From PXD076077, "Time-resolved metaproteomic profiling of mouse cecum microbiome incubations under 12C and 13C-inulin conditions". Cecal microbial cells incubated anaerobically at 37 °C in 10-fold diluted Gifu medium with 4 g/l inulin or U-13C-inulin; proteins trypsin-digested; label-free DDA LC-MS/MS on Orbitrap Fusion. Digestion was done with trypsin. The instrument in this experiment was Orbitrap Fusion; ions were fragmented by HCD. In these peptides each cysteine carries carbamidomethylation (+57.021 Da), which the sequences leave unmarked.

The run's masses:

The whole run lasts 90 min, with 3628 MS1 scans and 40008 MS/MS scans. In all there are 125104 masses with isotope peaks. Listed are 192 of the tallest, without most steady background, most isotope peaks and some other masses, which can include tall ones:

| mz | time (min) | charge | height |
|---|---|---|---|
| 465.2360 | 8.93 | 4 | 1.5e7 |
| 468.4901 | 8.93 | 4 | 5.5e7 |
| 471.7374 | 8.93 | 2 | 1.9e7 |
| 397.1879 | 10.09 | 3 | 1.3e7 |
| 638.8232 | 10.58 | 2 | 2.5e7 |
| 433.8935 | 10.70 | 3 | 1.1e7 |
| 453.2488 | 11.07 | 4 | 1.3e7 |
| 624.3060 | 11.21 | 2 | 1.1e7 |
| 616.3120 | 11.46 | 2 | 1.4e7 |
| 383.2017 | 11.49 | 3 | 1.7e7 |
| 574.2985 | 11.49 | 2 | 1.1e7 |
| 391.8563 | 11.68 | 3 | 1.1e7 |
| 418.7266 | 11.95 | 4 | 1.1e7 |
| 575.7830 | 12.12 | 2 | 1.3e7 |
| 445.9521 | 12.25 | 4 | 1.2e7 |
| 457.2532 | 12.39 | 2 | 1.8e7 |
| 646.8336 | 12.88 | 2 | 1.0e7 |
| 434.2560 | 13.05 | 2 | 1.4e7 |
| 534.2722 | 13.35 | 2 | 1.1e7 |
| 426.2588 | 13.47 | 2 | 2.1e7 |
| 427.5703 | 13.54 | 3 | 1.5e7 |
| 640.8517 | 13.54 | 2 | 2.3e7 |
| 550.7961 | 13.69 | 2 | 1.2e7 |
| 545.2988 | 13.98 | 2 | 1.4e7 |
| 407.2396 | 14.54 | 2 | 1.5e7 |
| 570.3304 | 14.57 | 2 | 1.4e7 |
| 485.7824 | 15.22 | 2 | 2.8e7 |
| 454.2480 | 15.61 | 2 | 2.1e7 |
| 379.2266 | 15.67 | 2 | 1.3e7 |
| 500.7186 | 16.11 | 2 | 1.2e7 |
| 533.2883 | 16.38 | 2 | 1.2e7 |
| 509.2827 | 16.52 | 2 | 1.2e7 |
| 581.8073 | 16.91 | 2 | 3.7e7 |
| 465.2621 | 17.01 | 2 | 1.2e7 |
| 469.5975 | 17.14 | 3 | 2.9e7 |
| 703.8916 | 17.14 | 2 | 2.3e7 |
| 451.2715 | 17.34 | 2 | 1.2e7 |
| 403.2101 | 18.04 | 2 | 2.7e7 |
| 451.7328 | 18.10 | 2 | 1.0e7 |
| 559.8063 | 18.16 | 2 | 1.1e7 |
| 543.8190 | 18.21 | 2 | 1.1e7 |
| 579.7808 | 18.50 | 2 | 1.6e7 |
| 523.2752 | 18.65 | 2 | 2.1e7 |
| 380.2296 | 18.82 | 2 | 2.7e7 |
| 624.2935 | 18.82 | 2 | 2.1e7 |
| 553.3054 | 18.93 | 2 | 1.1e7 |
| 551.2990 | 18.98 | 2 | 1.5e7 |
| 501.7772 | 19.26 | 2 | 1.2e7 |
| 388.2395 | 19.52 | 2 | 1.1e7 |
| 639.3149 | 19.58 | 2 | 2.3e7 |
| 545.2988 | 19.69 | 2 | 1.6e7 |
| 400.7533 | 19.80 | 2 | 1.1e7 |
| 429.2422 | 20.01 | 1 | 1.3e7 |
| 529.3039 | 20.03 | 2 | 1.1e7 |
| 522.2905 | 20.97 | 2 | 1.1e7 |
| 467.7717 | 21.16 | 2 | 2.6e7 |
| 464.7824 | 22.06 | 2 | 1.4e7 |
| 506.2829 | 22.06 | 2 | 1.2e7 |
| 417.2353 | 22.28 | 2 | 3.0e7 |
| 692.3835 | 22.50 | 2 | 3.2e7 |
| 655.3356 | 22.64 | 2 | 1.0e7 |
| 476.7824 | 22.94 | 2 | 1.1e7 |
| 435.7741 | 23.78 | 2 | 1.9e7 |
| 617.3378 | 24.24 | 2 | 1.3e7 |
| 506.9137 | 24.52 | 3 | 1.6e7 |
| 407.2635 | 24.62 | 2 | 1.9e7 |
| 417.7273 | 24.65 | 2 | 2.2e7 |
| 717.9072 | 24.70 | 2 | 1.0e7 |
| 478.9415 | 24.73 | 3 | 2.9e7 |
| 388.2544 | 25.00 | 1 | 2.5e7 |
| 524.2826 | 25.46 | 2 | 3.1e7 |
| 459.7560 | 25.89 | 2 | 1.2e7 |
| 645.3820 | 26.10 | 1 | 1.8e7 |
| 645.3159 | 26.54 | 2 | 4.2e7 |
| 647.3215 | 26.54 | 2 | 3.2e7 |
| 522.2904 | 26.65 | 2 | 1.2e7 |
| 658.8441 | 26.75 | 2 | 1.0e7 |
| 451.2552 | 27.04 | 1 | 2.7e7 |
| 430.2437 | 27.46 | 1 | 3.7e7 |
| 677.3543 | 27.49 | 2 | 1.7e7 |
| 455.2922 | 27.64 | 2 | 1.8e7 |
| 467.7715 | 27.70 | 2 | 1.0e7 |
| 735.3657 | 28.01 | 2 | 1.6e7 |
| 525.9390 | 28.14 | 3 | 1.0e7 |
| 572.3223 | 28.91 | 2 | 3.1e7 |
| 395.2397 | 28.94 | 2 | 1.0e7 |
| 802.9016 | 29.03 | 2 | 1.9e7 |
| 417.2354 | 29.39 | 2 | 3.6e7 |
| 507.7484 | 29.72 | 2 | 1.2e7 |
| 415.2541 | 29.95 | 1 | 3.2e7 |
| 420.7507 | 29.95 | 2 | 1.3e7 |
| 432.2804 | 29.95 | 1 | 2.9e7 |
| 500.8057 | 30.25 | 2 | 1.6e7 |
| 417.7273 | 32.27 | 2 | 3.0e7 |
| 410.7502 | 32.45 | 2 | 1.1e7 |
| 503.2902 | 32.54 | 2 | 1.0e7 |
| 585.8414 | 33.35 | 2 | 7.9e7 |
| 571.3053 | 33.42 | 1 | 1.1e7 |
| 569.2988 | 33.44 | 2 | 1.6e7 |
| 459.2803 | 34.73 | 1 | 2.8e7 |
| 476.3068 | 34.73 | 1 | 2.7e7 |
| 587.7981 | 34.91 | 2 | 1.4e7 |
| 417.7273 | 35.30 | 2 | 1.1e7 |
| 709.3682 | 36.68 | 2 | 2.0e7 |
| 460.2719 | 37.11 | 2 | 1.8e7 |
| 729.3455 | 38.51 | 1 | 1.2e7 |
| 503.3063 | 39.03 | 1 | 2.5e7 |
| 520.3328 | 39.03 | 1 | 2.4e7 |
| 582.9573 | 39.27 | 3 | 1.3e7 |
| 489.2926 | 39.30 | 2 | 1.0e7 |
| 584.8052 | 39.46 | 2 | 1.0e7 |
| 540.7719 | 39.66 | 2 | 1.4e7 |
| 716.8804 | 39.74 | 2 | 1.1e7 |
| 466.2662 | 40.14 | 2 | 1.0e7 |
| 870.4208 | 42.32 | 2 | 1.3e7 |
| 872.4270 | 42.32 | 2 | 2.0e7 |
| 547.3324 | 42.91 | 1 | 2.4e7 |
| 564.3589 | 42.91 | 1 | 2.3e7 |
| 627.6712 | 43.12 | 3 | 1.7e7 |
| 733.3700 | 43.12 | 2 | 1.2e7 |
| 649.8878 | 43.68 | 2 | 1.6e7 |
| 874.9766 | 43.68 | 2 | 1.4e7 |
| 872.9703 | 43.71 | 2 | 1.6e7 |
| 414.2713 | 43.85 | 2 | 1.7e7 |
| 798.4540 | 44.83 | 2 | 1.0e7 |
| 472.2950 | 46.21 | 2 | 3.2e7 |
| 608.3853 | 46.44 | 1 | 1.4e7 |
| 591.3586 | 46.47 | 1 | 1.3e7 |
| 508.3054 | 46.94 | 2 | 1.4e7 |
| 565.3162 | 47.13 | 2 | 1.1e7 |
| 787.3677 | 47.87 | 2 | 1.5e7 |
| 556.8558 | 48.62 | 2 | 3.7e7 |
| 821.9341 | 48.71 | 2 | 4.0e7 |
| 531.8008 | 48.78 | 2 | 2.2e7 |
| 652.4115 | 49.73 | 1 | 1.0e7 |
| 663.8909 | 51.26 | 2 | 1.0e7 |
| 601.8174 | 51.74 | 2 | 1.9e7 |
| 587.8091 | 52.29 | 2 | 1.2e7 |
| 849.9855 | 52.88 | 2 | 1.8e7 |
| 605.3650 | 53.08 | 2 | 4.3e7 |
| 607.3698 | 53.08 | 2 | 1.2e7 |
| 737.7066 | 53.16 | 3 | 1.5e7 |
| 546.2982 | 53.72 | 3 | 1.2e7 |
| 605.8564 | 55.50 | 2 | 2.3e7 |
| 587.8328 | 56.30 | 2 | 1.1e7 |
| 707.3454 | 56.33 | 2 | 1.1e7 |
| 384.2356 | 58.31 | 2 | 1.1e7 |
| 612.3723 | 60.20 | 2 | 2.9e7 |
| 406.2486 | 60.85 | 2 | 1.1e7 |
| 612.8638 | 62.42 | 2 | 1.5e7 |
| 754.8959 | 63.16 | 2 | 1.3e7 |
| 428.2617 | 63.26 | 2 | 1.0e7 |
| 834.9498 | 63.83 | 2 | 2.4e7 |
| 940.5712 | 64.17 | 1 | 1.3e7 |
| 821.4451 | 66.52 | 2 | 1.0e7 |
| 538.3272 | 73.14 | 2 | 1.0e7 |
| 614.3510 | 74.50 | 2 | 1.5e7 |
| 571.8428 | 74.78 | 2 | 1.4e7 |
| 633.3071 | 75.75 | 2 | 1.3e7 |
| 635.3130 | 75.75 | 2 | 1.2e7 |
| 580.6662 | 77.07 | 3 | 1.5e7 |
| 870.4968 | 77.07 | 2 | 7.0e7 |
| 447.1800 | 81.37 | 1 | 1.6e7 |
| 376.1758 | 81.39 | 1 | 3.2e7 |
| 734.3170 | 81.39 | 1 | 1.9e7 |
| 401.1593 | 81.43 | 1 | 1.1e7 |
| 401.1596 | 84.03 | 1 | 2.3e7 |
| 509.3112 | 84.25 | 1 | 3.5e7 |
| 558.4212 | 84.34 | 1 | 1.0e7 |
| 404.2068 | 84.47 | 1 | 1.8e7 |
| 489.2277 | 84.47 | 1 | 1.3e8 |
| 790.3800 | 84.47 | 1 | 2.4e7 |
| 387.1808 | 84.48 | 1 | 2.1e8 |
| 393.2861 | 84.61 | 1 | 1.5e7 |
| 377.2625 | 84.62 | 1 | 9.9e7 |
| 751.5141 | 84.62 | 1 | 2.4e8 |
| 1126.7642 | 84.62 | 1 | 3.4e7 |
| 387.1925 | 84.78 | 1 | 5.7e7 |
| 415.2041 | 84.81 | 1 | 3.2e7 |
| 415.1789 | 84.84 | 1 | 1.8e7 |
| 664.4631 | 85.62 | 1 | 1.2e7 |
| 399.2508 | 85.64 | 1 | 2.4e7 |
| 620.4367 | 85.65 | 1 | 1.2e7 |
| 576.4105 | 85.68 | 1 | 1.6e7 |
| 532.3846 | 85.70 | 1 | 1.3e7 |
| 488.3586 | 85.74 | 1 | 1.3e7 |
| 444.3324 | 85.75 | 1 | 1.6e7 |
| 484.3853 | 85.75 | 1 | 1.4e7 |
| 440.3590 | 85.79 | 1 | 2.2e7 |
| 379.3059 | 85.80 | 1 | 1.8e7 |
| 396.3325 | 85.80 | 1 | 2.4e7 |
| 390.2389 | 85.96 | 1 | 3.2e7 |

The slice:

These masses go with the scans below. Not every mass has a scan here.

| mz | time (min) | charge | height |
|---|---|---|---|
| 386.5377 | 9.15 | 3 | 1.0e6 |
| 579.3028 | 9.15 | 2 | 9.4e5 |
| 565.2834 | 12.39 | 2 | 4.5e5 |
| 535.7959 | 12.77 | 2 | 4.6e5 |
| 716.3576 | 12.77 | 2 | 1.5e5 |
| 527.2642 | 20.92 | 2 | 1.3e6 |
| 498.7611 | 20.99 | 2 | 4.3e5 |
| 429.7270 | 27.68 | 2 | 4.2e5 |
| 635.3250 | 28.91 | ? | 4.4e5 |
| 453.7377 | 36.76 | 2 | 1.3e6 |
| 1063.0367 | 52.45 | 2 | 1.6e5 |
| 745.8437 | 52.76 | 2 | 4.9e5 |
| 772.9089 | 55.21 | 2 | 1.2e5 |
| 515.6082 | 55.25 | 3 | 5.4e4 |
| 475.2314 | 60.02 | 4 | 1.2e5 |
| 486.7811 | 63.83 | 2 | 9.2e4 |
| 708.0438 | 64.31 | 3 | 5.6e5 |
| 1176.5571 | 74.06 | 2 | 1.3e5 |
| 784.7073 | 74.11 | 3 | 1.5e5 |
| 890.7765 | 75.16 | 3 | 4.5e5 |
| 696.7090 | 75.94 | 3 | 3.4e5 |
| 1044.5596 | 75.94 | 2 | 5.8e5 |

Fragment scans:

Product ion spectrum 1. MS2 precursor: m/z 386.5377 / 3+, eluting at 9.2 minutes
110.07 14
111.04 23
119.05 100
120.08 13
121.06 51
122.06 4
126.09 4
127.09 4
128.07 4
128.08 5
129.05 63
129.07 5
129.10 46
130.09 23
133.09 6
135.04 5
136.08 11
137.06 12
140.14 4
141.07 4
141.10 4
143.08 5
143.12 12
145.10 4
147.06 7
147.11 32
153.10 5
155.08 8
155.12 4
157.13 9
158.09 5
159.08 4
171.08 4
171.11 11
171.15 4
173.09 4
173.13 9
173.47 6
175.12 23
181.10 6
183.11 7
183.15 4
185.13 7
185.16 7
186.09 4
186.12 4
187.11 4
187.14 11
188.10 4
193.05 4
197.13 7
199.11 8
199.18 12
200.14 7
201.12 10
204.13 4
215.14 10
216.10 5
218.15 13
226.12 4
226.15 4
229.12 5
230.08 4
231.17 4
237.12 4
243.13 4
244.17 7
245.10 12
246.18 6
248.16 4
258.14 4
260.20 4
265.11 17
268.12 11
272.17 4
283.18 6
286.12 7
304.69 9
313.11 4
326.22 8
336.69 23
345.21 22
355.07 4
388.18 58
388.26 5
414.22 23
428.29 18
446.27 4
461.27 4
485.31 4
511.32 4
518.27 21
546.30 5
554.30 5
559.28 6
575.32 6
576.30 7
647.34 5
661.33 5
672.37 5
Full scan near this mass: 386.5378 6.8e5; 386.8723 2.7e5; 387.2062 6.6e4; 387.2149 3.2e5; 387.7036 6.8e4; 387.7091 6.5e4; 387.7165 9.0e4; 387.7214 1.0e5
Proposed peptides:
1. KPGMPADNTVK: good
Fragment assignments:
129.10 y1-H2O
147.11 y1
414.22 b4
130.09 y1-NH3
576.30 y5
283.18 b3
246.18 y2
133.09 b3-H2O++
647.34 y6
226.15 b2
461.27 y4

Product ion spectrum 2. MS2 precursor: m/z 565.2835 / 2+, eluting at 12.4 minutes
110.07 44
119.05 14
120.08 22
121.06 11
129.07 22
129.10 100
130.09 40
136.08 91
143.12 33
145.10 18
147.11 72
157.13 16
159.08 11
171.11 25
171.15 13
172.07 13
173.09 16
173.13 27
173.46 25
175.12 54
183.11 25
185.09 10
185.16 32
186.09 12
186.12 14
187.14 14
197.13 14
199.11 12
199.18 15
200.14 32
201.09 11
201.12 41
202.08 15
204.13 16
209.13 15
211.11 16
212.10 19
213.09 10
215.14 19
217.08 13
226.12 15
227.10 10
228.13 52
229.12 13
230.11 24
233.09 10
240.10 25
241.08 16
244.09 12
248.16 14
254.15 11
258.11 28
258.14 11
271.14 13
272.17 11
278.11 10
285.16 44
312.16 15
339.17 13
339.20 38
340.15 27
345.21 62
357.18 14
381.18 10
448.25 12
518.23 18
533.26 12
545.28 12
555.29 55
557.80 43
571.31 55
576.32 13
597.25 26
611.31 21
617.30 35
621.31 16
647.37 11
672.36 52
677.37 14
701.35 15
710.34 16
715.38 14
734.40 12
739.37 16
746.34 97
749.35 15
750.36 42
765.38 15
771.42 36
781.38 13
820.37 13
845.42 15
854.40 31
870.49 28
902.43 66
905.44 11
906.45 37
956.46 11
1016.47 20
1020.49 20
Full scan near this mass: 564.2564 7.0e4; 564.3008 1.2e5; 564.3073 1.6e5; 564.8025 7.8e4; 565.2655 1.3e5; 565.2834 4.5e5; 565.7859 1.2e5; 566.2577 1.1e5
Proposed peptides:
1. INGVEVNNDR: firm
Fragment assignments:
746.34 y6
902.43 y8
175.12 y1
228.13 b2
285.16 b3
617.30 y5
200.14 a2
1016.47 y9
518.23 y4
211.11 b2-NH3
845.42 y7
Another precursor seems to contribute: QEVVTPEPTK, 2+, precursor 564.30. Ions: y1 147.11, y2 248.16, b2 258.11, y3 345.21, b3 357.18, y5 571.31, y6 672.36, y7 771.42, y8 870.49

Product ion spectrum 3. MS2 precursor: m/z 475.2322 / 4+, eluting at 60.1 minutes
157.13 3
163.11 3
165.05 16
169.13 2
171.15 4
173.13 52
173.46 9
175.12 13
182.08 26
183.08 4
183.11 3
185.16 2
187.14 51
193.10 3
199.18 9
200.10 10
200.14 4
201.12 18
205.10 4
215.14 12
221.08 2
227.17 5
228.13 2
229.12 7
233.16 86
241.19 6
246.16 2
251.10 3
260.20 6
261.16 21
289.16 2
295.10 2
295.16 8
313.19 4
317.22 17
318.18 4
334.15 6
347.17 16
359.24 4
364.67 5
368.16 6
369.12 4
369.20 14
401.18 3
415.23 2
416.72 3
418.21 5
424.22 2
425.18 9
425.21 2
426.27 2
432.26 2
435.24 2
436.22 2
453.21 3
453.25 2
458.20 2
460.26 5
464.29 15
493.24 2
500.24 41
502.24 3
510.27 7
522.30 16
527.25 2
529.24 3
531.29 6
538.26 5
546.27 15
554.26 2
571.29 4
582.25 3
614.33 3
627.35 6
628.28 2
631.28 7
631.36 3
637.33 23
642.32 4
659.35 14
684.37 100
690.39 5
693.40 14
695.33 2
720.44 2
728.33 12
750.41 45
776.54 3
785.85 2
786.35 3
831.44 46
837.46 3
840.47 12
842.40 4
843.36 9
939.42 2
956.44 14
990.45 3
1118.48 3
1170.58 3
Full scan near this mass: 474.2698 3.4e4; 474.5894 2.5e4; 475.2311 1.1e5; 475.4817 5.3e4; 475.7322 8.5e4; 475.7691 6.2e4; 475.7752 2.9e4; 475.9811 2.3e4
Proposed peptides:
1. TLIDSLHEFNPMMGHR: firm
Fragment assignments:
187.14 a2
500.24 y4
369.20 y3
175.12 y1
728.33 y6
215.14 b2
631.28 y5
364.67 y6++
786.35 y13++ isotope
1118.48 y9
1170.58 b10
785.85 y13++
628.28 y10++

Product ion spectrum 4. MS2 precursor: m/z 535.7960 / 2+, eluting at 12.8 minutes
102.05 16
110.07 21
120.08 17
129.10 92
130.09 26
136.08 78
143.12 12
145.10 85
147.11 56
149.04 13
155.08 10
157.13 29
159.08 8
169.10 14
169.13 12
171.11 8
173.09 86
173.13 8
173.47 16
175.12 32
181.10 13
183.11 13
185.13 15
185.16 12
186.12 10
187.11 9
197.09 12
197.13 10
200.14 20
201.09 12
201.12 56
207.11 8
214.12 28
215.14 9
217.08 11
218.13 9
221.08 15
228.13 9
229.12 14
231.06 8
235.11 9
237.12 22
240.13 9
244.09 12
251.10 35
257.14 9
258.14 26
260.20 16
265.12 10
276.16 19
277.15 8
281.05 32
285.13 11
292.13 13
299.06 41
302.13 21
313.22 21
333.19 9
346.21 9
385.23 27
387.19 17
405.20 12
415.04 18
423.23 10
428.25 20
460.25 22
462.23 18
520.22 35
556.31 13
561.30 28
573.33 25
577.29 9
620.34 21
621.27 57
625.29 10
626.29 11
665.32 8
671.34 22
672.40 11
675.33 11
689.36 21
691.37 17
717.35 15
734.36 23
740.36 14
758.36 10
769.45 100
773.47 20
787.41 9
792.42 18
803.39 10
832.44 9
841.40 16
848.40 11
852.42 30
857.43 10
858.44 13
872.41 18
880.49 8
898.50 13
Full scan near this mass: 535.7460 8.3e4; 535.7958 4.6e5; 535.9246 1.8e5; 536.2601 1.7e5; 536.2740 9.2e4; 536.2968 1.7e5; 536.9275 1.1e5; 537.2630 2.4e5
Proposed peptides:
1. TAEPVLNAQK: firm
Fragment assignments:
769.45 y7
129.10 y1-H2O
173.09 b2
145.10 a2
147.11 y1
385.23 y7++
130.09 y1-NH3
258.14 y2-NH3
573.33 y5
460.25 y4
302.13 b3
102.05 immonium E
898.50 y8
556.31 y5-NH3
672.40 y6
155.08 b2-H2O
346.21 y3
880.49 y8-H2O

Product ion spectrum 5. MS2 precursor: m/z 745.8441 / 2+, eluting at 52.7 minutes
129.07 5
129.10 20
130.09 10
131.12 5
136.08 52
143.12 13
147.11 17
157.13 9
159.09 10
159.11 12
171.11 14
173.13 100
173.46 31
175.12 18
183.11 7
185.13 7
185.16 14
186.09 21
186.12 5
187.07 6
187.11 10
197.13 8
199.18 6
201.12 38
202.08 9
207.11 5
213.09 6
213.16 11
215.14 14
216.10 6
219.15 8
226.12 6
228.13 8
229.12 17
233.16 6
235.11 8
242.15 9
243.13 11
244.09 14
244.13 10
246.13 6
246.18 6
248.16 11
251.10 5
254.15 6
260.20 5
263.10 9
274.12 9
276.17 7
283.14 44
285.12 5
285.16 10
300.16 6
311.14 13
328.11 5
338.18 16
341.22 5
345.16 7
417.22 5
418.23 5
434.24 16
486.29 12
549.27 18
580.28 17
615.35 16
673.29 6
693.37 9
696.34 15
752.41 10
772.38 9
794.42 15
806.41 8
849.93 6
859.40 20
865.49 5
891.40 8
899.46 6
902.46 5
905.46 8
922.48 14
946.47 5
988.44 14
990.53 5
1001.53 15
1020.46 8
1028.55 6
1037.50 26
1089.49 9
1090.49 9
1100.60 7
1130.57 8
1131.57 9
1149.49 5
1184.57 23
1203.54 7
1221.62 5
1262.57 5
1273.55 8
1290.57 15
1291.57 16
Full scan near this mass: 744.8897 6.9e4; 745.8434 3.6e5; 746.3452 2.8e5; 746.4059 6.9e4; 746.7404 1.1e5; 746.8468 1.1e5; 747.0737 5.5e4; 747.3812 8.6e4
Proposed peptides:
1. VELEEYAGFDYR: fair
Fragment assignments:
136.08 immonium Y
201.12 a2
175.12 y1
229.12 b2
338.18 y2
891.40 b8
1262.57 y10
1149.49 y9

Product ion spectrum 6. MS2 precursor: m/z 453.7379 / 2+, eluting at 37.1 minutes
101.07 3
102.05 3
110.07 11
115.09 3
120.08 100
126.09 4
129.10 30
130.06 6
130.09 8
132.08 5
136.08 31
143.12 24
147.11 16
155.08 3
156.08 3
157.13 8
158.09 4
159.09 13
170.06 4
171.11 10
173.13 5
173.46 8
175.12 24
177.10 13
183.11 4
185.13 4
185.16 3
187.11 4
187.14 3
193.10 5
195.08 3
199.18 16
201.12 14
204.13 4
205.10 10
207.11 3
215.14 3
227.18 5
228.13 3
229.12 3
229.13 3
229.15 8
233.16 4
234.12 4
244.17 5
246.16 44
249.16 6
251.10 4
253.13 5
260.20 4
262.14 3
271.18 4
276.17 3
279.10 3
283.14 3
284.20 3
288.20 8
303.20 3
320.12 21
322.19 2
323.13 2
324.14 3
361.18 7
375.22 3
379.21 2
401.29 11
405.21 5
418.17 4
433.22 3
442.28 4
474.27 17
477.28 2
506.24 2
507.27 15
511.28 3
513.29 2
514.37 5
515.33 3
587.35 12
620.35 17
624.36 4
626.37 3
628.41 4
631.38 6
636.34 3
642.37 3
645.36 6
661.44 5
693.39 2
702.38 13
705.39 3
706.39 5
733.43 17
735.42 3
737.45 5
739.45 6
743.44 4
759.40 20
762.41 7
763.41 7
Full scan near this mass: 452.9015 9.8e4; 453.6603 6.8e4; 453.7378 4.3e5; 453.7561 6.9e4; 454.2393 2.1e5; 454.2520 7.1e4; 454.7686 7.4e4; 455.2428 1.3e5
Proposed peptides:
1. FGDILDAR: firm
Fragment assignments:
120.08 immonium F
246.16 y2
175.12 y1
320.12 b3
759.40 y7
474.27 y4
177.10 a2
702.38 y6
587.35 y5
205.10 b2
361.18 y3
158.09 y1-NH3
229.13 y2-NH3

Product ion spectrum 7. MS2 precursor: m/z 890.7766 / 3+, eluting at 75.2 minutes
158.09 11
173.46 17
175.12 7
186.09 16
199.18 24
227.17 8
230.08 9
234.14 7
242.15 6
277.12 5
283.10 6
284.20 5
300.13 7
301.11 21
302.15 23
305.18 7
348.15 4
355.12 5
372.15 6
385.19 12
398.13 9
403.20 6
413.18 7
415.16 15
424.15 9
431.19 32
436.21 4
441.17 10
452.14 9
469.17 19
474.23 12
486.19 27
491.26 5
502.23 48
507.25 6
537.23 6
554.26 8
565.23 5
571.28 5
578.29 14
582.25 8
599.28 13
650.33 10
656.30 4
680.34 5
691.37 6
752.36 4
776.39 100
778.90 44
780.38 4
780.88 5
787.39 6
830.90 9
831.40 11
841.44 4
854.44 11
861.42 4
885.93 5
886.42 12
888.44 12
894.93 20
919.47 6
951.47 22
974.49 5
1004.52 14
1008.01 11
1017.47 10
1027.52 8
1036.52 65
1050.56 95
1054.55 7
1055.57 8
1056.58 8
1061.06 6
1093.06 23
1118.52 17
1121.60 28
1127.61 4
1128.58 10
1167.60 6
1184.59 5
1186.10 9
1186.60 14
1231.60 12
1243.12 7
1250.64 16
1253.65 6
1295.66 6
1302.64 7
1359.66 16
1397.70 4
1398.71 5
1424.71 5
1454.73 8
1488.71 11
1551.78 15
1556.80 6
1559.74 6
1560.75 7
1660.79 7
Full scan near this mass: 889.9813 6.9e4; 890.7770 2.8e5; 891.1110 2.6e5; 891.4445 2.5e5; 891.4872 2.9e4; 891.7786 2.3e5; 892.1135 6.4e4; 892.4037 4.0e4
Proposed peptides: unidentified

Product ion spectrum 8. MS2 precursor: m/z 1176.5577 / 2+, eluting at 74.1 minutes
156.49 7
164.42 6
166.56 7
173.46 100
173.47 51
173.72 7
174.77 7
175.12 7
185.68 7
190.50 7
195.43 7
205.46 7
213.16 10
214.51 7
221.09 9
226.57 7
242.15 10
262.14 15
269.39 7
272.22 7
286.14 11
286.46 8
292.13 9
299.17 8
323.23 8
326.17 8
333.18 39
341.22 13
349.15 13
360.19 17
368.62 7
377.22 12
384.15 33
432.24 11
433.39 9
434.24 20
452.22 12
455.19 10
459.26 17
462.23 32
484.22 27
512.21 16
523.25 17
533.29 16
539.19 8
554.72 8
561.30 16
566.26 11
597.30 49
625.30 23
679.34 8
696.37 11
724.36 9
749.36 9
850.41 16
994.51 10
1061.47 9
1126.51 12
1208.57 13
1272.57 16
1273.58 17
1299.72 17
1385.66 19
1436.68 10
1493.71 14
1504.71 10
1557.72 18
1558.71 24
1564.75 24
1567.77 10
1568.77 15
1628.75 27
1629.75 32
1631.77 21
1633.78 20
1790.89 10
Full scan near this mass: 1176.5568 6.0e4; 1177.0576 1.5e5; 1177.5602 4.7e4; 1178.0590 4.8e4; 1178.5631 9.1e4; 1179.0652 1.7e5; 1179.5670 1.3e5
Proposed peptides:
1. YGYAGLVAGDIFQM[+15.9949]TSETVADK: firm
Fragment assignments:
597.30 a6
333.18 y3
384.15 b3
1629.75 y15 isotope
1628.75 y15
484.22 a5
1564.75 y15-CH4SO
1558.71 y14 isotope
625.30 b6
1385.66 y12
1557.72 y14
1273.58 y11 isotope
850.41 y8
1272.57 y11
533.29 y5
512.21 b5
262.14 y2
1493.71 y14-CH4SO
341.22 int AGLV
349.15 int GYAG
1208.57 y11-CH4SO
286.14 int GDI
696.37 a7
432.24 y4
455.19 b4
1436.68 y13-CH4SO
242.15 int AGL
724.36 b7
292.13 int GYA
749.36 y7
221.09 b2

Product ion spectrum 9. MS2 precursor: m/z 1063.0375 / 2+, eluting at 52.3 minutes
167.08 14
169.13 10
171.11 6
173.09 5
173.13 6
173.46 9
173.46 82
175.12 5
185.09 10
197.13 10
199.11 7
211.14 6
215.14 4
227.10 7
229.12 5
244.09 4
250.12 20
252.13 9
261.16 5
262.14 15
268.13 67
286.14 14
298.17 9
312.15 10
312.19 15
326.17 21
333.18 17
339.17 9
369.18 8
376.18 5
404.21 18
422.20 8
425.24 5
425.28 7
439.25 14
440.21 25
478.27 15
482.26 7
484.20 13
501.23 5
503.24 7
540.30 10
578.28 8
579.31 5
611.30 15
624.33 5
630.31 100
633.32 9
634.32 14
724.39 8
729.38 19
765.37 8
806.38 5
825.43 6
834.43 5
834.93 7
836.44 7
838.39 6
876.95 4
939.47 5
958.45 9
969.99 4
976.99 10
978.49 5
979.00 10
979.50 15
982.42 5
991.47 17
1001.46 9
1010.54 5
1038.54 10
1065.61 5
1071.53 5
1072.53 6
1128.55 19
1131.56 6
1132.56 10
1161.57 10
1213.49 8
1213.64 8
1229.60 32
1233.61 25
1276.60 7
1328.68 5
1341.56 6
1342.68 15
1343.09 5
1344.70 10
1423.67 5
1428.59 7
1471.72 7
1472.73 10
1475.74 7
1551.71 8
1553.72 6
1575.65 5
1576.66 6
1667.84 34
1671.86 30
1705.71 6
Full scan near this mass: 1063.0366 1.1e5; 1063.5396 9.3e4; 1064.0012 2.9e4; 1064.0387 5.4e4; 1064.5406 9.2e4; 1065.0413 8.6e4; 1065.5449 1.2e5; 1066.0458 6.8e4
Proposed peptides:
1. ATPSTPVEITGLNDVPEAADK: firm
Fragment assignments:
630.31 y6
268.13 int TPS-H2O
1667.84 y16
1229.60 y12
440.21 b5-H2O
326.17 int PVE
729.38 y7
1128.55 y11
404.21 y4
333.18 y3
1342.68 y13
611.30 int PSTPVE
262.14 y2
979.50 b10-H2O
439.25 int PVEI
286.14 int TPS
484.20 int PEAAD
1472.73 y14 isotope
976.99 y19++
540.30 int PVEIT
312.15 int DVP
298.17 int TPV
339.17 b4-H2O
958.45 y9
252.13 b3-H2O
765.37 b8-H2O
369.18 int PEAA
834.93 y16++ isotope
482.26 int PSTPV
1471.72 y14
1072.53 y10 isotope
834.43 y16++
1071.53 y10
173.09 b2

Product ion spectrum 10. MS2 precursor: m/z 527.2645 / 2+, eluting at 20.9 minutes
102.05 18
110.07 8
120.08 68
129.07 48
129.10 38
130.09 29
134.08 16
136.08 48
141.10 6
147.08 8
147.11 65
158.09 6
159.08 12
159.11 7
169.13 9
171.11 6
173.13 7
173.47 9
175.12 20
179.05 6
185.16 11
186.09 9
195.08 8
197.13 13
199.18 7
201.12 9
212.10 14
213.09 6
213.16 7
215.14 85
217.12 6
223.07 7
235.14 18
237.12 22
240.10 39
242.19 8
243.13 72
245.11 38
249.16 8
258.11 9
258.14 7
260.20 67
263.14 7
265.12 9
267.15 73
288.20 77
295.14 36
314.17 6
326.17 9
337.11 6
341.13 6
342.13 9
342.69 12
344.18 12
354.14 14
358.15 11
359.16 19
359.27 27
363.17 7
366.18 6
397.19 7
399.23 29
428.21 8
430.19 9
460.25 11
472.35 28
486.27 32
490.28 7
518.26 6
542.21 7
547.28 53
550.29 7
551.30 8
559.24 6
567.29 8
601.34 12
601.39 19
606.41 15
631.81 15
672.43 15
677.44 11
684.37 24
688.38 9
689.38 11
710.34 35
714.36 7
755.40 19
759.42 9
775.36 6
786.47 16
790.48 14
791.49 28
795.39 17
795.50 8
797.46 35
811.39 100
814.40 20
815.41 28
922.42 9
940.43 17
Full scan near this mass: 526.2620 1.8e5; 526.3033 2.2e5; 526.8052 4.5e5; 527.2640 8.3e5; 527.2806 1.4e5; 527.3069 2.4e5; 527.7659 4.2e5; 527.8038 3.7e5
Proposed peptides:
1. LETYSGDLR: firm
Fragment assignments:
811.39 y7
215.14 a2
288.20 y2
243.13 b2
547.28 y5
136.08 immonium Y
710.34 y6
175.12 y1
102.05 immonium E
940.43 y8
344.18 b3
460.25 y4
922.42 y8-H2O
326.17 b3-H2O
397.19 y7-H2O++
158.09 y1-NH3
518.26 p-H2O++

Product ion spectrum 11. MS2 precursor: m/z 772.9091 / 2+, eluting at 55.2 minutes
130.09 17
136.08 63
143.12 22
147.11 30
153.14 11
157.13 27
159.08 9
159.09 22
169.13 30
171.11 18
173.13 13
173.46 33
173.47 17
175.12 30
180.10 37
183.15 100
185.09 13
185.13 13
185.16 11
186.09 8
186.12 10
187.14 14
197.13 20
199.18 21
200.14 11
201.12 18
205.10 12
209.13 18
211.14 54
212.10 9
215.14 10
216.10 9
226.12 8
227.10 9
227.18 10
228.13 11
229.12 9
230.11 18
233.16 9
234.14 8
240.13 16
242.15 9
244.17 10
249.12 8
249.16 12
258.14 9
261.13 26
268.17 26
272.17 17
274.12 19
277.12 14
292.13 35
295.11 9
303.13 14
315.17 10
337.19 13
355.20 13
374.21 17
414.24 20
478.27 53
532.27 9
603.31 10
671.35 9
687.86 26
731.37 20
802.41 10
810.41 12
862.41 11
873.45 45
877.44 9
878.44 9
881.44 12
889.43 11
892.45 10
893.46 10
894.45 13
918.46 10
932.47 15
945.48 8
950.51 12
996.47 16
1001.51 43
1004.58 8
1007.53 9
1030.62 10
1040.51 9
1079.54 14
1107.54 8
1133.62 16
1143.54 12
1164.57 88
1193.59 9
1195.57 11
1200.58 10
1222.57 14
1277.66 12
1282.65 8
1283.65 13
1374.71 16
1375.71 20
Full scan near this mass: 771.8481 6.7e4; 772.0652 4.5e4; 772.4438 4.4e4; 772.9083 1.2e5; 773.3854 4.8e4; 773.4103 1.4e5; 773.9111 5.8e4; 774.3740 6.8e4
Proposed peptides:
1. AVPIYQTTSYVFR: firm
Fragment assignments:
1164.57 y9
136.08 immonium Y
873.45 y7
1001.51 y8
175.12 y1
268.17 b3
687.86 y11++
143.12 a2
1375.71 y11 isotope
171.11 b2
374.21 int PIY
1374.71 y11
1277.66 y10
603.31 int PIYQT
671.35 y5
1107.54 b10-NH3

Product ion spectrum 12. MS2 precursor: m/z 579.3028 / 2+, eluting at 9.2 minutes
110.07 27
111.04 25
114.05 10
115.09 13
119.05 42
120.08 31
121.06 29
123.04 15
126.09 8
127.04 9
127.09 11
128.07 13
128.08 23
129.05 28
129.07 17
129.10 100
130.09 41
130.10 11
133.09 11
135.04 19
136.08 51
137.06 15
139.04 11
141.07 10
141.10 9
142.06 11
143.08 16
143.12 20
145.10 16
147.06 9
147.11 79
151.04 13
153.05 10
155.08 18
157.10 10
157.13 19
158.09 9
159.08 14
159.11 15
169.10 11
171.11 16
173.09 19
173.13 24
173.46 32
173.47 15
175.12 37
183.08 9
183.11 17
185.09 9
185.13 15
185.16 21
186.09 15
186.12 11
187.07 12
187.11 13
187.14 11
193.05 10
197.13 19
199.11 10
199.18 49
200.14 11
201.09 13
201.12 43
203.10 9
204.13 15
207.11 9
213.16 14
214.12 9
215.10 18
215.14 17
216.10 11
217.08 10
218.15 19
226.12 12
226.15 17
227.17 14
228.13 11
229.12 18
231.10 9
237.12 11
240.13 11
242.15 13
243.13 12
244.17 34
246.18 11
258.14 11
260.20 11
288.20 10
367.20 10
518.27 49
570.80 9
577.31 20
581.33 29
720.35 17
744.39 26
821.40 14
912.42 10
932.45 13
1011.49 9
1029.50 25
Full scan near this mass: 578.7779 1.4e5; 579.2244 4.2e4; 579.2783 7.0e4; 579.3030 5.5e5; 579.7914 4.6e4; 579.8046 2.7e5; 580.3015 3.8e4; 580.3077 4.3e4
The same neutral mass as scan 1, in a different charge state and at about the same time. The peaks in common include scan 1's b2, y1 and y2.
Proposed peptides:
1. KPGMPADNTVK: good
Fragment assignments:
129.10 y1-H2O
147.11 y1
130.09 y1-NH3
744.39 y7
1029.50 y10
226.15 b2
932.45 y9
246.18 y2
912.42 b9
1011.49 b10

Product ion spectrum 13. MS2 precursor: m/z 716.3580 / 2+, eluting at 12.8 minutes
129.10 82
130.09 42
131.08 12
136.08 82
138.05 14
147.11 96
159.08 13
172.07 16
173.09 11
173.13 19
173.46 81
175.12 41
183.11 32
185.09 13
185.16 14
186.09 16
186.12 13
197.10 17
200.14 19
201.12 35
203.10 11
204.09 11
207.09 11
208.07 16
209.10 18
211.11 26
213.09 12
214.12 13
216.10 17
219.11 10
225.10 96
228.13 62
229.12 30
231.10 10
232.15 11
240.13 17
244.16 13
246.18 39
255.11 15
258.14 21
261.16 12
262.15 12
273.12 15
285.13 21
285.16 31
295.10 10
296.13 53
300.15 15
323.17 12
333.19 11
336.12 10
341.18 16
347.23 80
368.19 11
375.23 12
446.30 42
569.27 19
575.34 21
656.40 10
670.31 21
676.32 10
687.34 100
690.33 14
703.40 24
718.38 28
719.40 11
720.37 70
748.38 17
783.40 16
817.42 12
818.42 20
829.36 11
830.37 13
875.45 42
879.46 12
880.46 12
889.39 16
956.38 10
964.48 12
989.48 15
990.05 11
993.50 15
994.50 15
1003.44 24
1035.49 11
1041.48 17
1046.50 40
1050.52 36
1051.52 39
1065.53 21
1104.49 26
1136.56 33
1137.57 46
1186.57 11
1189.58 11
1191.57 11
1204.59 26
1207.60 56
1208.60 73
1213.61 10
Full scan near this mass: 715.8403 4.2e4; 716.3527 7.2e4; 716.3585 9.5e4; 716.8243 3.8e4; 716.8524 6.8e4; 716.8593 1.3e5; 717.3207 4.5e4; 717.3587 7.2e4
Proposed peptides:
1. INGTGNGDQEVTVK: firm
Fragment assignments:
147.11 y1
129.10 y1-H2O
347.23 y3
228.13 b2
446.30 y4
130.09 y1-NH3
875.45 y8
1046.50 y10
246.18 y2
285.16 b3
1204.59 y12
211.11 b2-NH3
703.40 y6
575.34 y5
818.42 y7
200.14 a2
216.10 int GTG
255.11 int NGT-H2O
989.48 y9
273.12 int NGT
368.19 b4-H2O
1186.57 y12-H2O

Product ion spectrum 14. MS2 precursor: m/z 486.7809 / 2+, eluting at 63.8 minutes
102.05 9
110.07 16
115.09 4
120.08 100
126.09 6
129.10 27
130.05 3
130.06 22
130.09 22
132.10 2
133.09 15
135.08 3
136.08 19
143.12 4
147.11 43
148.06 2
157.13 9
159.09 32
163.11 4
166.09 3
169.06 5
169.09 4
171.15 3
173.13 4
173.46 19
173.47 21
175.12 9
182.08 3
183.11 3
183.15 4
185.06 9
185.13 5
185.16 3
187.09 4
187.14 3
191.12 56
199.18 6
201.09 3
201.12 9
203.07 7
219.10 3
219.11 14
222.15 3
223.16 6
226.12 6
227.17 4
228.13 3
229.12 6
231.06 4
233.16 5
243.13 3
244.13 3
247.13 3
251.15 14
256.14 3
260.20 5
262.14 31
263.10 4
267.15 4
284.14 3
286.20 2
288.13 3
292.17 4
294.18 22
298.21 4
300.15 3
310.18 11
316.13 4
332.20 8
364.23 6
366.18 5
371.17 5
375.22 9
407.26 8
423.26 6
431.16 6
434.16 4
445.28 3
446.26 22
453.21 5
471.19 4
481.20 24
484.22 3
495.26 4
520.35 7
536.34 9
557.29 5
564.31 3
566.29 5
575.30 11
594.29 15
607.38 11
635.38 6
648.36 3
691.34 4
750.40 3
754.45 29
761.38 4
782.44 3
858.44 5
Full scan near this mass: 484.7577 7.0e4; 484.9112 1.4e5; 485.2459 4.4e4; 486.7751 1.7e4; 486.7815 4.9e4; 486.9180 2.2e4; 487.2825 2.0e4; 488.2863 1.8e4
Proposed peptides:
1. AFFALLYK: firm
Fragment assignments:
120.08 immonium F
191.12 a2
147.11 y1
754.45 y6
129.10 y1-H2O
130.09 y1-NH3
136.08 immonium Y
219.11 b2
607.38 y5
310.18 y2
536.34 y4
332.20 int FAL
423.26 y3
366.18 b3
298.21 int ALL
292.17 y2-H2O
445.28 int FALL

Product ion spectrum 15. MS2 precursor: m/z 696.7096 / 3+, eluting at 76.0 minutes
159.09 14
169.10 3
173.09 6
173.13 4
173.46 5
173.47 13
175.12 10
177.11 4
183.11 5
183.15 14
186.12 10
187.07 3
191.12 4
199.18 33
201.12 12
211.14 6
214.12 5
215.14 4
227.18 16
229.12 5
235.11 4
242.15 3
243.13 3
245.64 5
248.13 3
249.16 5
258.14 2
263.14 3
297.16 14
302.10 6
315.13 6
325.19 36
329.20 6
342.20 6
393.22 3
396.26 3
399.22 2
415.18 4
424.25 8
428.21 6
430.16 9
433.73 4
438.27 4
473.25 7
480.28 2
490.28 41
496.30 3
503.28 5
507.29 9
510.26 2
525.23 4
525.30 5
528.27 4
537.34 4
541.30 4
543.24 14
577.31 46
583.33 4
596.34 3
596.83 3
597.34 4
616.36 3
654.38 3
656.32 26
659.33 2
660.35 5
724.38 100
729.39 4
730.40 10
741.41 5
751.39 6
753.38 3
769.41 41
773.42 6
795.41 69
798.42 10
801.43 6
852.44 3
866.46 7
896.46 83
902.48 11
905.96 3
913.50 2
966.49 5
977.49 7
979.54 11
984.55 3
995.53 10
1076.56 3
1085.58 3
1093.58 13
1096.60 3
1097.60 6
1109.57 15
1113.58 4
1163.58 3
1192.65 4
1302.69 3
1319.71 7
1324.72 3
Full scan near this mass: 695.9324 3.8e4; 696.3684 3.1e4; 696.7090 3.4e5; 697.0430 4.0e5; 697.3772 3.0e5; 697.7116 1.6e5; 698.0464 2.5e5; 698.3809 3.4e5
Proposed peptides:
1. ILDGEQLPINVTAFSPAFR: firm
Fragment assignments:
724.38 y6
896.46 y8
795.41 y7
577.31 y5
769.41 b7
490.28 y4
325.19 int PIN
199.18 a2
656.32 b6
227.18 b2
1109.57 y10
183.15 int LP-CO
1093.58 b10
201.12 int VT
979.54 b9
175.12 y1
186.12 int NV-CO
995.53 y9
430.16 int DGEQ
424.25 int PINV
473.25 y4-NH3
1319.71 y12
866.46 b8
211.14 int LP
751.39 b7-H2O
302.10 int DGE
173.09 int TA
428.21 int GEQL
342.20 b3
315.13 int GEQ
229.12 int LD
741.41 a7
214.12 int NV
245.64 y4++
525.30 int PINVT
183.11 int VT-H2O
528.27 b5
438.27 int LPIN
1192.65 b11
415.18 int LDGE
173.13 int VT-CO
235.11 int FS
242.15 int QL
596.34 int PINVTA
187.07 int GE
393.22 y3
169.10 int PA
1076.56 b10-NH3
1302.69 y12-NH3
399.22 b4
510.26 b5-H2O

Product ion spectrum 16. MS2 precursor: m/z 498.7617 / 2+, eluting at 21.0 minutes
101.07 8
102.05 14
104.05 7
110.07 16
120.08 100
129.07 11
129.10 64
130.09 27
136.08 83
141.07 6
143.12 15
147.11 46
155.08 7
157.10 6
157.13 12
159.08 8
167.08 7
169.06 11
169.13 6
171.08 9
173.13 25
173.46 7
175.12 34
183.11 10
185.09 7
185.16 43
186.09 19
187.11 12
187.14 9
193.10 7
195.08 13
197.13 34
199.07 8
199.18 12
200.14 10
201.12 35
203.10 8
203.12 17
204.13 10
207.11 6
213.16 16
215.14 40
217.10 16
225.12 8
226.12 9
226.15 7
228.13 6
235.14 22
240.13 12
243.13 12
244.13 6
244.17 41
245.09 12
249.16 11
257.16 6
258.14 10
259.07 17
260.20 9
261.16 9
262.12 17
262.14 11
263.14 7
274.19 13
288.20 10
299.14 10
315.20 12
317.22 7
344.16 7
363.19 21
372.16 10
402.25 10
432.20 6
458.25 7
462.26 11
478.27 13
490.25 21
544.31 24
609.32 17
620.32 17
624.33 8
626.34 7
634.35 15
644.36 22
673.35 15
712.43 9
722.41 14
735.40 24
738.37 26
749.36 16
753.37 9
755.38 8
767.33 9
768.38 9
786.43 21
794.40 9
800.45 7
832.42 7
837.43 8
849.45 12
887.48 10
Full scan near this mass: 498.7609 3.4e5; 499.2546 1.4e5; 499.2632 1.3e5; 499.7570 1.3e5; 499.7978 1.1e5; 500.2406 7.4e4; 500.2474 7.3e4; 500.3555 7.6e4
Proposed peptides:
1. FNTGVYAPK: firm
Fragment assignments:
120.08 immonium F
136.08 immonium Y
129.10 y1-H2O
147.11 y1
244.17 y2
130.09 y1-NH3
735.40 y7
490.25 p-NH3++
262.12 b2
634.35 y6
478.27 y4
240.13 int TGV-H2O
849.45 y8
245.09 b2-NH3
315.20 y3
258.14 int TGV
832.42 y8-NH3
226.15 y2-H2O

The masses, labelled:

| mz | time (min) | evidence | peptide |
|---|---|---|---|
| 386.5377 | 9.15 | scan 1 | KPGMPADNTVK |
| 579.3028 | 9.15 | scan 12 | KPGMPADNTVK |
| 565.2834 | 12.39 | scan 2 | INGVEVNNDR |
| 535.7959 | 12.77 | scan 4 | TAEPVLNAQK |
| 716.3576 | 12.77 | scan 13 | INGTGNGDQEVTVK |
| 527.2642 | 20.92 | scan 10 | LETYSGDLR |
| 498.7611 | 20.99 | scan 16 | FNTGVYAPK |
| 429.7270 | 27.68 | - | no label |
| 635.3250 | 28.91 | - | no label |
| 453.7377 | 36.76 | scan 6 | FGDILDAR |
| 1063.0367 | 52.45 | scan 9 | ATPSTPVEITGLNDVPEAADK |
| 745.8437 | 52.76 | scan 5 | VELEEYAGFDYR (uncertain) |
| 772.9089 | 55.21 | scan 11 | AVPIYQTTSYVFR |
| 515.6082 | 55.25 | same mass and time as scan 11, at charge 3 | AVPIYQTTSYVFR |
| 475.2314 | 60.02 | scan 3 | TLIDSLHEFNPMMGHR |
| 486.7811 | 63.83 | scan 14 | AFFALLYK |
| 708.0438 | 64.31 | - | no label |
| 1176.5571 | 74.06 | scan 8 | YGYAGLVAGDIFQM[+15.9949]TSETVADK |
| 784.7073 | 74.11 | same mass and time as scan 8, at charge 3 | YGYAGLVAGDIFQM[+15.9949]TSETVADK |
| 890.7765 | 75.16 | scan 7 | no label |
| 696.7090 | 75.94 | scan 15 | ILDGEQLPINVTAFSPAFR |
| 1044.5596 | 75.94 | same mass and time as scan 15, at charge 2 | ILDGEQLPINVTAFSPAFR |